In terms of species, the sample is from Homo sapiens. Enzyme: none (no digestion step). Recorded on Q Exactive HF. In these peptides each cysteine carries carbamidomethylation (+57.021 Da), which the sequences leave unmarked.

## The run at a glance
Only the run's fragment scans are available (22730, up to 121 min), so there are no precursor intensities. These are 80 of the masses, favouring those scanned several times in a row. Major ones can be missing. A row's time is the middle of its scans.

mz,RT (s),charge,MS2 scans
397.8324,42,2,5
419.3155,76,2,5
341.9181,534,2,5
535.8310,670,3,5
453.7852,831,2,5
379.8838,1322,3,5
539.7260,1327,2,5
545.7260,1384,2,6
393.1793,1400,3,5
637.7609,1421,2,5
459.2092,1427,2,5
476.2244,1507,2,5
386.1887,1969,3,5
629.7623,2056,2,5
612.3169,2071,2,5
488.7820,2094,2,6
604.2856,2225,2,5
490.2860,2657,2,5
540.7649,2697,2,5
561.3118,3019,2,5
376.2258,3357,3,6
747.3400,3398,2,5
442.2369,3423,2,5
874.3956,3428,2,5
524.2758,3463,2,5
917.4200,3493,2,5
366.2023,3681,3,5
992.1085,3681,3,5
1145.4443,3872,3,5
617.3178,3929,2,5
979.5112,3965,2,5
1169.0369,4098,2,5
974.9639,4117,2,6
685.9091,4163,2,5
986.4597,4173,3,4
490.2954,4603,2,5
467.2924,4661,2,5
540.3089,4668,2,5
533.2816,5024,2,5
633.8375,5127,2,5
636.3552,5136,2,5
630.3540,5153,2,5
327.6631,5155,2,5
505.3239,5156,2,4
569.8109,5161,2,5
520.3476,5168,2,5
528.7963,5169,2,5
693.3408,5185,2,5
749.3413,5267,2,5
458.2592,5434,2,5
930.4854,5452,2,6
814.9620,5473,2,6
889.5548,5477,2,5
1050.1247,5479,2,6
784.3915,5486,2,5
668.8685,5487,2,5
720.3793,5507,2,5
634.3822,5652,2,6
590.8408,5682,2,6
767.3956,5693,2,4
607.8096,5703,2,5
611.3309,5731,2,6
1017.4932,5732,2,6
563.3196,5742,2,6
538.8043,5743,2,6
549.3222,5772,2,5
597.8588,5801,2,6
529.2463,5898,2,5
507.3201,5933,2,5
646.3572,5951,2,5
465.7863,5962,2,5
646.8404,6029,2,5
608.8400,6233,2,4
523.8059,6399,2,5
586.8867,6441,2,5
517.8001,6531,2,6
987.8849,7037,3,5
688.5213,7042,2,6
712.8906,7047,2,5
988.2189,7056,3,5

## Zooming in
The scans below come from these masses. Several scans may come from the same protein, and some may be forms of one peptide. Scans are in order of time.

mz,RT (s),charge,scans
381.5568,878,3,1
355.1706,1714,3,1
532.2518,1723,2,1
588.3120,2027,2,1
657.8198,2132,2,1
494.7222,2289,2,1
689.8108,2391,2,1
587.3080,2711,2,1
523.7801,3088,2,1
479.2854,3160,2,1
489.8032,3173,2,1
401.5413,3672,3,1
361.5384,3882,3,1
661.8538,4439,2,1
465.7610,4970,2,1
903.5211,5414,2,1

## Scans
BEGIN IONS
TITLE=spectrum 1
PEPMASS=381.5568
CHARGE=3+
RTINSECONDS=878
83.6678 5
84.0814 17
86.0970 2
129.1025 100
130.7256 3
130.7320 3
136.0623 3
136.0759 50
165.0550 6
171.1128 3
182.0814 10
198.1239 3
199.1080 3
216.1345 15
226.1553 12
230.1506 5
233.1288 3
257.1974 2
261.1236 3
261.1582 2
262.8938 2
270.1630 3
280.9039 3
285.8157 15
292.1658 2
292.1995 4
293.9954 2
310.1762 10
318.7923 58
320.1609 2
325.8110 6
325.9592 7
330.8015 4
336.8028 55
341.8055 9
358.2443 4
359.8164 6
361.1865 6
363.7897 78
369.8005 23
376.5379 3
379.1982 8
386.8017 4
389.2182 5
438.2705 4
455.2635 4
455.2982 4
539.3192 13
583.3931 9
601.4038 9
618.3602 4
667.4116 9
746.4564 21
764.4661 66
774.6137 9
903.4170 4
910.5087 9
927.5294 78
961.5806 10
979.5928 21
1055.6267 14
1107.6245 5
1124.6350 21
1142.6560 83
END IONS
Peak assignments: {"immonium K-NH3": 84.08, "immonium Y": 136.08, "y1": 182.08, "b2-H2O": 198.12, "b2-NH3": 199.11, "b2": 216.13, "y4-H2O²⁺": 261.16, "y4²⁺": 270.16, "y2-H2O": 292.17, "y2": 310.18, "internal KTK": 358.24, "b3-H2O": 361.19, "b3": 379.20, "internal KYP": 389.22, "y3": 438.27, "y7-H2O²⁺": 455.26, "internal PKTK": 455.30, "y4": 539.32, "internal PKTKK": 583.39, "y5": 667.41, "y6-H2O": 746.46, "y6": 764.47, "y7-NH3": 910.51, "y7": 927.53, "b8": 961.58, "y8": 1055.63, "p": 1142.66}
Ranking:
* SKYPKTKKY [confident]

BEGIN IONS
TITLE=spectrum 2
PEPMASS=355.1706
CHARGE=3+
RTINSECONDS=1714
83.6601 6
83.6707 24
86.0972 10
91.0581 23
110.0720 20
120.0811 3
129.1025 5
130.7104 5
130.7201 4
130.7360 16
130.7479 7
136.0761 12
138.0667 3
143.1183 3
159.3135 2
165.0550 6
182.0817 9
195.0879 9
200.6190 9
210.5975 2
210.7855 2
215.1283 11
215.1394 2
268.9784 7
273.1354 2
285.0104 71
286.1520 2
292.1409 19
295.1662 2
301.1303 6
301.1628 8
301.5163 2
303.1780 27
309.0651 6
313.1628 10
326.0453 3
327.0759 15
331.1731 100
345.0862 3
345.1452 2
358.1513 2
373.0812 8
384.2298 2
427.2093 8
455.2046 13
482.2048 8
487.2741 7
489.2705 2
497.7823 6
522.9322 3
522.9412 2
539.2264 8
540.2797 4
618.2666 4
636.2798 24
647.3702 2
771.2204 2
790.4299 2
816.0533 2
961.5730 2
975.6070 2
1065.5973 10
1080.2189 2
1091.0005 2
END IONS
Peak assignments: {"immonium H": 110.07, "immonium Y": 136.08, "y1": 182.08, "internal PGH": 292.14, "a3": 303.18, "b3-H2O": 313.16, "b3": 331.17, "y2": 345.15, "internal GHY": 358.15, "internal PGHY": 455.20, "y3": 482.20, "y4": 539.23, "y5": 636.28}
Ranking:
* RSSPPGHYY [confident]

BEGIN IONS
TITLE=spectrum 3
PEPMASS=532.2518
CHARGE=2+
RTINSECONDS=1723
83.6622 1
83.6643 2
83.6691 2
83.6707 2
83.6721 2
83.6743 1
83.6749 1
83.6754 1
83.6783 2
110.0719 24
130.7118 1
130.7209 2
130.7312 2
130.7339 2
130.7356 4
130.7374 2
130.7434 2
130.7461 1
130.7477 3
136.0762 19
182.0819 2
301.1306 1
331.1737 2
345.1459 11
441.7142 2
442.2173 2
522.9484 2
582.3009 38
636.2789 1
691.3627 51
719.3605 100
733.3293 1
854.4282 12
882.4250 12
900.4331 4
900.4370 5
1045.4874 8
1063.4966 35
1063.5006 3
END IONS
Same neutral mass as scan 2, at another charge and at about the same time. The peaks in common include that scan's b3, y1, y2 and y5.
Peak assignments: {"immonium H": 110.07, "immonium Y": 136.08, "y1": 182.08, "internal HY": 301.13, "b3": 331.17, "y2": 345.15, "b8²⁺": 441.71, "b8²⁺ iso1": 442.22, "b6": 582.30, "y5": 636.28, "a7": 691.36, "b7": 719.36, "y6": 733.33, "a8": 854.43, "b8": 882.43, "p": 1063.50}
Ranking:
* RSSPPGHYY [confident]

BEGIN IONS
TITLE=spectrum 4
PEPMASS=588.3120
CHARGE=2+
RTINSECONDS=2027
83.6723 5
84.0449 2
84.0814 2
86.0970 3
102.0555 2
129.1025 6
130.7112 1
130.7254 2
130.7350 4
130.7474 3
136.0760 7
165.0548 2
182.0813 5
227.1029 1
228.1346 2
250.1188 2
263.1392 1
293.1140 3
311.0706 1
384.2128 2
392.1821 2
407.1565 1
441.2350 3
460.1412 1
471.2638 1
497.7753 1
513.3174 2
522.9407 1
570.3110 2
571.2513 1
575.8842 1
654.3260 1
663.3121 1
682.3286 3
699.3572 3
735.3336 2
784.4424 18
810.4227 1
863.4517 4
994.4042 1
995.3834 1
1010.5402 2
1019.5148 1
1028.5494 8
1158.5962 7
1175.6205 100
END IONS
Peak assignments: {"immonium E-H2O": 84.04, "immonium K-NH3": 84.08, "immonium L/I": 86.10, "immonium E": 102.06, "b6-NH3²⁺": 384.21, "y3": 392.18, "b4": 513.32, "y5": 663.31, "b6": 784.44, "b8": 1010.54, "y8": 1019.51, "p": 1175.62}
Ranking:
* RLKDRDPEF [probable]

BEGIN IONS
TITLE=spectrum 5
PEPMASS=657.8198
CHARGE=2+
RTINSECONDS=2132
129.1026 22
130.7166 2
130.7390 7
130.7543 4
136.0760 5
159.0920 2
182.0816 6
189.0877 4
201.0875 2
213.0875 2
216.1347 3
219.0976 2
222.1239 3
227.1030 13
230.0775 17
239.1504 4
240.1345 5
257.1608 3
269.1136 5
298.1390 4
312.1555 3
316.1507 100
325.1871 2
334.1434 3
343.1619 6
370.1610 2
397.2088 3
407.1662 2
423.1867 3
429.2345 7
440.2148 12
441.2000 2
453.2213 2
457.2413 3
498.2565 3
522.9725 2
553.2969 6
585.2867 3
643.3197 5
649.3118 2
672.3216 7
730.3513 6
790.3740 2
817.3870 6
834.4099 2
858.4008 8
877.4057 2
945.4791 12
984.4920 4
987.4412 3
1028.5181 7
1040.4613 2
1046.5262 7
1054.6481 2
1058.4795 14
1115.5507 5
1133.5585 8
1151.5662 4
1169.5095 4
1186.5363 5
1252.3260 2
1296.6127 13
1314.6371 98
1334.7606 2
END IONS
Peak assignments: {"immonium Y": 136.08, "immonium W": 159.09, "y1": 182.08, "b2-H2O": 239.15, "b2-NH3": 240.13, "b2": 257.16, "y2": 269.11, "y3": 370.16, "b4-NH3": 440.21, "b4": 457.24, "y4": 498.26, "y5": 585.29, "b5": 643.32, "p-NH3²⁺": 649.31, "y6": 672.32, "b6": 730.35, "b7": 817.39, "y7": 858.40, "b8": 945.48, "y8": 987.44, "b9-H2O": 1028.52, "y9-H2O": 1040.46, "b9": 1046.53, "y9": 1058.48, "b10-H2O": 1115.55, "b10": 1133.56, "y10-NH3": 1169.51, "y10": 1186.54, "p": 1314.64}
Ranking:
* KQAEWSSKTSY [confident]

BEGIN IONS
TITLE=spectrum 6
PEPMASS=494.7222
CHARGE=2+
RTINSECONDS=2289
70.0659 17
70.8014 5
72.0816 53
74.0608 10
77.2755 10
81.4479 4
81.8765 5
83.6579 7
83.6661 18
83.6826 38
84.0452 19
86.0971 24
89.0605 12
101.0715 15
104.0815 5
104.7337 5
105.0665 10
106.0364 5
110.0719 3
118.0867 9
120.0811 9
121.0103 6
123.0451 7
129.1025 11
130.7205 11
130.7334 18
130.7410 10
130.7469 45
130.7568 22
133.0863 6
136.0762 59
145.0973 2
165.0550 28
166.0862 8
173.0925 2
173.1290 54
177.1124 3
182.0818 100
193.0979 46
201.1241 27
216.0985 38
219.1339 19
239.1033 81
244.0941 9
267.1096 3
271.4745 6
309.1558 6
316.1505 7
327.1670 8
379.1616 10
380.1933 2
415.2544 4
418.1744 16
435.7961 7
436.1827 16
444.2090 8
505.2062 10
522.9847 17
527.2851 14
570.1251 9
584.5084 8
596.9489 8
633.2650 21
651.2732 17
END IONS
Peak assignments: {"immonium V": 72.08, "immonium Q-NH3": 84.05, "immonium Q": 101.07, "immonium Y": 136.08, "y1": 182.08, "b2": 216.10, "y2": 239.10, "b3": 379.16, "b4-H2O": 418.17, "b4": 436.18, "b5-H2O": 505.21, "b6-H2O": 633.27, "b6": 651.27}
Ranking:
* SQYGSQVGY [confident]

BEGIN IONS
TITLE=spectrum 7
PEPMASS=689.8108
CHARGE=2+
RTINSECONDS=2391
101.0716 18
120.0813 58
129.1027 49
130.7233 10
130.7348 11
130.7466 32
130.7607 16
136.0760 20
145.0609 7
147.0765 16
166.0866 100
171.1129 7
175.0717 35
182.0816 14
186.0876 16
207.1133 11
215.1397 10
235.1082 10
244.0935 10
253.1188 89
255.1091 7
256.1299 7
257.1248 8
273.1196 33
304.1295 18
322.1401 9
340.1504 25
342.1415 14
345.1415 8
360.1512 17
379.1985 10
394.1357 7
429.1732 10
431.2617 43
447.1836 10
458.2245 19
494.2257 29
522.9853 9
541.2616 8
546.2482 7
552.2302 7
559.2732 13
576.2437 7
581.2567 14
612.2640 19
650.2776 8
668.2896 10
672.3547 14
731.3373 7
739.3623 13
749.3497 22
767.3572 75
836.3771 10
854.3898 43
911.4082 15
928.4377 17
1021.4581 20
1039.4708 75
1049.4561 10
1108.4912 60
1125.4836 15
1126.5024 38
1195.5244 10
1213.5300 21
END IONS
Peak assignments: {"immonium Q": 101.07, "immonium F": 120.08, "immonium Y": 136.08, "internal SG": 145.06, "internal SS-CO": 147.08, "y1": 166.09, "internal SS": 175.07, "internal GQ": 186.09, "y2-H2O": 235.11, "y2": 253.12, "internal SGQ-H2O": 255.11, "internal SGQ": 273.12, "y3-H2O": 322.14, "y3": 340.15, "internal SGQS": 360.15, "b3": 379.20, "b4": 494.23, "b5": 581.26, "y6": 612.26, "b6-H2O": 650.28, "b6": 668.29, "a7": 739.36, "b7-H2O": 749.35, "b7": 767.36, "b8-H2O": 836.38, "b8": 854.39, "b9": 911.41, "b10-H2O": 1021.46, "b10": 1039.47, "b11-H2O": 1108.49, "b11": 1126.50, "b12-H2O": 1195.52, "b12": 1213.53}
Ranking:
* SKYDSSVSGQSSF [confident]

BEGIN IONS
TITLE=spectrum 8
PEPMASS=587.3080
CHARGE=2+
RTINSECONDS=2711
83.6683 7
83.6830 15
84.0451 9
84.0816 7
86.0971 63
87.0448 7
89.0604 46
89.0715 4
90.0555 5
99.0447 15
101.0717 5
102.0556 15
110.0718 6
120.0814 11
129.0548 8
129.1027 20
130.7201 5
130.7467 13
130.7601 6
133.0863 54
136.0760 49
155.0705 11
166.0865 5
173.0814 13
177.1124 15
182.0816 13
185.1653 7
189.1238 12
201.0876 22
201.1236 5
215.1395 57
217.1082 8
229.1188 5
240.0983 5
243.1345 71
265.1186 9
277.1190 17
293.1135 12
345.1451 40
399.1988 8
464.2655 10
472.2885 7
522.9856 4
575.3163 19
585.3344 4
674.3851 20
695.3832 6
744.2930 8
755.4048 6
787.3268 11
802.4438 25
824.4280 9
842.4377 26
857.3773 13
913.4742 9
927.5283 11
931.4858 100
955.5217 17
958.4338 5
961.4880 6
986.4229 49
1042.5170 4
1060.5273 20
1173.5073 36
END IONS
Peak assignments: {"immonium E-H2O": 84.05, "immonium L/I": 86.10, "y1": 90.06, "immonium Q": 101.07, "immonium E": 102.06, "y2-H2O": 201.09, "internal SL": 201.12, "a2": 215.14, "b2": 243.13, "y5": 575.32, "y6": 674.39, "b6": 755.40, "y7": 802.44, "b7-H2O": 824.43, "b7": 842.44, "y8-H2O": 913.47, "a8": 927.53, "y8": 931.49, "b8": 955.52, "y9-H2O": 1042.52, "y9": 1060.53}
Ranking:
* LEEQVRSLEA [confident]

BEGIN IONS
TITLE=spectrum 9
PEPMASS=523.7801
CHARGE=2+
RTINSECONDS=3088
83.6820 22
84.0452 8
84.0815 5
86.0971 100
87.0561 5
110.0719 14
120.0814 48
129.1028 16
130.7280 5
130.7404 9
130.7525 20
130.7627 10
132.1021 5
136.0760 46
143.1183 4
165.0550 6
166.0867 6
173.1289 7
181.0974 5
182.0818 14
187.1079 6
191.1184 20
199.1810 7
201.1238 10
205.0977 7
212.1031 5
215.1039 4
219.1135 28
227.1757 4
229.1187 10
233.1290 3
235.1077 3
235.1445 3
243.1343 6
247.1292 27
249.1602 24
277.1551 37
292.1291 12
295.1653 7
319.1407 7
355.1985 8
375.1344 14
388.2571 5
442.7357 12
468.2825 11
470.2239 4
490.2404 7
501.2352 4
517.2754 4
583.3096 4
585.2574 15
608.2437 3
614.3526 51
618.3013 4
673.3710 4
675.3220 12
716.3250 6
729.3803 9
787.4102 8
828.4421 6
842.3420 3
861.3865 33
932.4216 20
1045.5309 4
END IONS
Peak assignments: {"immonium E-H2O": 84.05, "immonium K-NH3": 84.08, "immonium L/I": 86.10, "immonium F": 120.08, "a2": 191.12, "b2": 219.11, "y2-NH3": 243.13, "internal PEK": 355.20, "y3": 388.26, "internal PEKI": 468.28, "internal DPEK": 470.22, "y5": 614.35, "y6": 729.38, "y7": 828.44}
Ranking:
* FAVDPEKIQ [confident]

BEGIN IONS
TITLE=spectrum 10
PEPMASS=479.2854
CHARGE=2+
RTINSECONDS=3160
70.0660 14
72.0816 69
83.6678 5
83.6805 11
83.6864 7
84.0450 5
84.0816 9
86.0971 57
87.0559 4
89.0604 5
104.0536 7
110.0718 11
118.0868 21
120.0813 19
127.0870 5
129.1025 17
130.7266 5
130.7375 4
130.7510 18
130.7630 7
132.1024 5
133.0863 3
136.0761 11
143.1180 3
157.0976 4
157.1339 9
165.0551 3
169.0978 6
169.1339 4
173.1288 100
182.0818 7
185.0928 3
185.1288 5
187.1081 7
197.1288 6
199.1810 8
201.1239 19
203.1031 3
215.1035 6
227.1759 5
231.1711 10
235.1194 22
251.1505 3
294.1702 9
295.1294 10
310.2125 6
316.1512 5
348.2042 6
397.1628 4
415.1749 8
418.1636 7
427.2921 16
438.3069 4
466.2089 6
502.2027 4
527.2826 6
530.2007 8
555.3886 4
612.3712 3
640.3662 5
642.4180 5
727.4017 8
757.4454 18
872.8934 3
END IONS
Peak assignments: {"immonium P": 70.07, "immonium V": 72.08, "immonium K-NH3": 84.08, "immonium L/I": 86.10, "y1": 118.09, "internal PV-CO": 169.13, "a2": 173.13, "internal PV": 197.13, "b2": 201.12, "y2": 231.17, "internal PVL": 310.21, "b3": 316.15, "y4": 427.29, "internal KPVL": 438.31, "y5": 555.39, "y6": 642.42, "b7": 727.40, "y7": 757.45}
Ranking:
* SLDSKPVLV [confident]

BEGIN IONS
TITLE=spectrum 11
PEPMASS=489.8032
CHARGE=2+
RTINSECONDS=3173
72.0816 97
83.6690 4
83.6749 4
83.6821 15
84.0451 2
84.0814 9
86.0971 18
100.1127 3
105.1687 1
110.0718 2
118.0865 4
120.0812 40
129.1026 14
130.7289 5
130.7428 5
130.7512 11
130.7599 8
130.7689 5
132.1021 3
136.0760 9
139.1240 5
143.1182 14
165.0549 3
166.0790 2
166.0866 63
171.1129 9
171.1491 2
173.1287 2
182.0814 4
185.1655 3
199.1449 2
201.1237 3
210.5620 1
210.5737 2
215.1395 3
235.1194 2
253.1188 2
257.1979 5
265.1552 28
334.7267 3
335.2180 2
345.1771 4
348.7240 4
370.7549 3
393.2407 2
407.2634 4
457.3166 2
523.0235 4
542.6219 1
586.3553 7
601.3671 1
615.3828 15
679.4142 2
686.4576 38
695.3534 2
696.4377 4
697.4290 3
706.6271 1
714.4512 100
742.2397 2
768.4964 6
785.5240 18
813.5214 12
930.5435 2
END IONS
Peak assignments: {"immonium V": 72.08, "immonium K-NH3": 84.08, "immonium L/I": 86.10, "immonium F": 120.08, "internal AV-CO": 143.12, "y1": 166.09, "internal AV": 171.11, "internal VV-CO": 171.15, "internal LS-CO": 173.13, "internal VV": 199.14, "internal LS": 201.12, "b2": 257.20, "y2": 265.16, "internal SSAV": 345.18, "b7-H2O²⁺": 348.72, "b8²⁺": 407.26, "b4": 457.32, "b6": 615.38, "a7": 686.46, "b7-H2O": 696.44, "b7-NH3": 697.43, "b7": 714.45, "a8": 785.52, "b8": 813.52}
Ranking:
* KKLSSAVVF [confident]

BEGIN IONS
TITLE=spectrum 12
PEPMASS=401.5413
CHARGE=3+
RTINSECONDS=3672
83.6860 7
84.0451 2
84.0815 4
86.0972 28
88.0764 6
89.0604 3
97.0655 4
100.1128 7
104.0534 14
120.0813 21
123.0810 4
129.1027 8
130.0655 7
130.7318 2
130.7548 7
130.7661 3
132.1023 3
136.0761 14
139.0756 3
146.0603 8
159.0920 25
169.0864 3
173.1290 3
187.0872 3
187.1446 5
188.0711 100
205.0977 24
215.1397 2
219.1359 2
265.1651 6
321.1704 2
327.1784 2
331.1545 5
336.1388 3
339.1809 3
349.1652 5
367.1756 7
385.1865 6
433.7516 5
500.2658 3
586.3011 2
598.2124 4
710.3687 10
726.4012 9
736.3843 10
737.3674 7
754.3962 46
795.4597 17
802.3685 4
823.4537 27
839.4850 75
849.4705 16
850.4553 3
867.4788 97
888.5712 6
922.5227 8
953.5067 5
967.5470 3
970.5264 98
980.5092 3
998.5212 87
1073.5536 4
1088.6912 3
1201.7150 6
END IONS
Peak assignments: {"immonium Q-NH3": 84.05, "immonium L/I": 86.10, "immonium M": 104.05, "immonium W": 159.09, "y1-H2O": 187.09, "y1": 205.10, "b5²⁺": 327.18, "y2": 336.14, "a6": 726.40, "b6-H2O": 736.38, "b6-NH3": 737.37, "b6": 754.40, "a7": 839.49, "b7-H2O": 849.47, "b7-NH3": 850.46, "b7": 867.48, "a8": 970.53, "b8-H2O": 980.51, "b8": 998.52}
Ranking:
* RPDRQTLMW [confident]

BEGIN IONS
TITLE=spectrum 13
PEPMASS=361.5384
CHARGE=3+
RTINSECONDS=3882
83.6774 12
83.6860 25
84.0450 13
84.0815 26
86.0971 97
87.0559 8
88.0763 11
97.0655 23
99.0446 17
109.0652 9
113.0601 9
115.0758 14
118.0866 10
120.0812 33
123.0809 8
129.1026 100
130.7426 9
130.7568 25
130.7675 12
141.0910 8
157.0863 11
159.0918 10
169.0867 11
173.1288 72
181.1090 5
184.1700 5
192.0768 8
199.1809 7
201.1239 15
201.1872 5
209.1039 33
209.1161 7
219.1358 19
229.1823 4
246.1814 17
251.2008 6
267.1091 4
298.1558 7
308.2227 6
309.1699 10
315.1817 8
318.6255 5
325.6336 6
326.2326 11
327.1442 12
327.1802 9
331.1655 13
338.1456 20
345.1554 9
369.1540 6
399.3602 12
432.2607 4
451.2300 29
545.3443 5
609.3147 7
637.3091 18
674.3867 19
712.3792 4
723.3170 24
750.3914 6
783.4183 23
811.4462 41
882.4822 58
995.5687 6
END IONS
Peak assignments: {"immonium E-H2O": 84.05, "immonium K-NH3": 84.08, "immonium L/I": 86.10, "y1": 118.09, "immonium W": 159.09, "a2": 173.13, "b2": 201.12, "y2": 246.18, "internal AHE": 338.15, "y3": 432.26, "internal LAHE": 451.23, "y4": 545.34, "y5": 674.39, "y6": 811.45, "y7": 882.48, "y8": 995.57}
Ranking:
* SLAHELWKV [confident]

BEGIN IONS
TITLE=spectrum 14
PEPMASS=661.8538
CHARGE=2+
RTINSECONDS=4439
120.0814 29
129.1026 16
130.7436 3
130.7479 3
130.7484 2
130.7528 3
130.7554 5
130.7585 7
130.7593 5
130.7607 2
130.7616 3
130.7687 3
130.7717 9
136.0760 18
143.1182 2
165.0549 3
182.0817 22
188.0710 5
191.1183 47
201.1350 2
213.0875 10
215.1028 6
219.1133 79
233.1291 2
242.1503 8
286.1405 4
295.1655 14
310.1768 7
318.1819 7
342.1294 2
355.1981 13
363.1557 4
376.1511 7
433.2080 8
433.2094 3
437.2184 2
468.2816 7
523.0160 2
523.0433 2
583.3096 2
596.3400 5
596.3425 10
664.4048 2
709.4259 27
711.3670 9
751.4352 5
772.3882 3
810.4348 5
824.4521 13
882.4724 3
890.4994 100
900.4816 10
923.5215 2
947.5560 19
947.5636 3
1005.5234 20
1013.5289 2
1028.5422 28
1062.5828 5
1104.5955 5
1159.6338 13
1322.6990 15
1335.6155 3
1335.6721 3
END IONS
Against scan 9, the neutral mass is about 276.15 Da heavier. The peaks in common include scan 9's b2. Shifted by that mass: that scan's y3 to 664.40 (y5 here), y5 to 890.50 (y7 here), y6 to 1005.52 (y8 here), y7 to 1104.60 (y9 here).
Peak assignments: {"immonium F": 120.08, "immonium Y": 136.08, "y1": 182.08, "a2": 191.12, "internal DP": 213.09, "internal VD": 215.10, "b2": 219.11, "internal IQ": 242.15, "internal AVD": 286.14, "y2": 295.17, "b3": 318.18, "internal DPE": 342.13, "internal PEK": 355.20, "b4": 433.21, "internal PEKI": 468.28, "internal PEKIQ": 596.34, "y5": 664.40, "internal PEKIQL": 709.43, "b8-H2O": 882.47, "y7": 890.50, "b8": 900.48, "y8": 1005.52, "b9": 1028.54, "y9": 1104.60, "p": 1322.70}
Ranking:
* FAVDPEKIQLY [confident]

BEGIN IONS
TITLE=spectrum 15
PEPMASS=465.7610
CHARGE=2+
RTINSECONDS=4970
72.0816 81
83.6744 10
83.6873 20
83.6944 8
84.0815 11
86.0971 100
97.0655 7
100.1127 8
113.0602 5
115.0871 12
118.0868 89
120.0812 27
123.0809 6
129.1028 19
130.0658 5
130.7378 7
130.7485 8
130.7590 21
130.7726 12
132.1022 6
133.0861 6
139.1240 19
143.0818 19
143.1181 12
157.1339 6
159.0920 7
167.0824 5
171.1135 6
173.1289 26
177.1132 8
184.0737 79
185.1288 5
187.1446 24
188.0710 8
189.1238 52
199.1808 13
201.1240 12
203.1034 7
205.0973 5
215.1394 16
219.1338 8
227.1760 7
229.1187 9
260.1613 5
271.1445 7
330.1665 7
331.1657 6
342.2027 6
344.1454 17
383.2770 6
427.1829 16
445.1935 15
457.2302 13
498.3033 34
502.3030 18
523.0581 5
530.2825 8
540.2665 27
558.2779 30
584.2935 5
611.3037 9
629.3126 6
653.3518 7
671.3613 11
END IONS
Peak assignments: {"immonium V": 72.08, "immonium L/I": 86.10, "internal AA-CO": 115.09, "y1": 118.09, "internal AA": 143.08, "internal IA-CO": 157.13, "y2-H2O": 171.11, "internal IA": 185.13, "a2": 187.14, "y2": 189.12, "internal LI-CO": 199.18, "internal LD-CO": 201.12, "b2": 215.14, "internal LI": 227.18, "internal LD": 229.12, "y3": 260.16, "b3": 330.17, "internal DLI": 342.20, "internal LDD": 344.15, "b4-H2O": 427.18, "b4": 445.19, "internal LDDL": 457.23, "a5": 530.28, "b5-H2O": 540.27, "b5": 558.28, "b6-H2O": 653.35, "b6": 671.36}
Ranking:
* TLDDLIAAV [confident]

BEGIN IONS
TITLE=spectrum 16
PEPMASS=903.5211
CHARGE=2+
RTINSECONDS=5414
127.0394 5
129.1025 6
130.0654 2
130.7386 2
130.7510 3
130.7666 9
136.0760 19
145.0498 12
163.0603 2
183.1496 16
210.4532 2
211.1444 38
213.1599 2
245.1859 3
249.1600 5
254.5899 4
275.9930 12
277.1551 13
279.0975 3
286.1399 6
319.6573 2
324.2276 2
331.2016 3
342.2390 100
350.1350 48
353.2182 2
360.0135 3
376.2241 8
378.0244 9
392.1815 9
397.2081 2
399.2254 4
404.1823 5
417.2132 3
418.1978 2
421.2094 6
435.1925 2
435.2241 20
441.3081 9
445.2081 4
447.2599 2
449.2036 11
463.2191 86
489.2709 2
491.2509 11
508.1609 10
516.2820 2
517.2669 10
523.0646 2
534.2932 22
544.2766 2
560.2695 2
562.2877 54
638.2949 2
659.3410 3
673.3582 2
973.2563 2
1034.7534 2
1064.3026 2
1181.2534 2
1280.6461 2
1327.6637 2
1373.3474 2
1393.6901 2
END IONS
Peak assignments: -
Ranking: no confident match

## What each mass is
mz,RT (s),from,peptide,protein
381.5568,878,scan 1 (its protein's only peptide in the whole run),SKYPKTKKY,SETD5 (rests on one peptide)
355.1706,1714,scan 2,RSSPPGHYY,OCIAD1
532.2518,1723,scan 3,RSSPPGHYY,OCIAD1
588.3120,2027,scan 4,RLKDRDPEF,NOC2L
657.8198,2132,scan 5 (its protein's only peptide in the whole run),KQAEWSSKTSY,TCHP (rests on one peptide)
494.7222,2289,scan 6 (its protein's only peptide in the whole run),SQYGSQVGY,DHX34 (rests on one peptide)
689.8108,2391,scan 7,SKYDSSVSGQSSF,OCIAD1
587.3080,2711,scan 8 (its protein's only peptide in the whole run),LEEQVRSLEA,TFAP4 (rests on one peptide)
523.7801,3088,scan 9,FAVDPEKIQ,QSER1
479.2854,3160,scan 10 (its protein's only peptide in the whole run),SLDSKPVLV,SALL4 (rests on one peptide)
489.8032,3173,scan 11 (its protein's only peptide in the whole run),KKLSSAVVF,NBN (rests on one peptide)
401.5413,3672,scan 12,RPDRQTLMW,DDX5 (or a close relative)
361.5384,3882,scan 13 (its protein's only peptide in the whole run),SLAHELWKV,TNRC6A (rests on one peptide)
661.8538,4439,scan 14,FAVDPEKIQLY,QSER1
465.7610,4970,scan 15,TLDDLIAAV,ANKHD1
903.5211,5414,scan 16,unassigned,-

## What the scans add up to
- Scans 2, 3 and 7: 2 peptides of OCIA domain-containing protein 1 (OCIAD1, Q9NX40). These scans cover residues 121-129 and 132-144 of its 245 residues.
- Scans 9 and 14: 2 peptides of Glutamine and serine-rich protein 1 (QSER1, Q2KHR3). These scans cover residues 1659-1669 of its 1735 residues.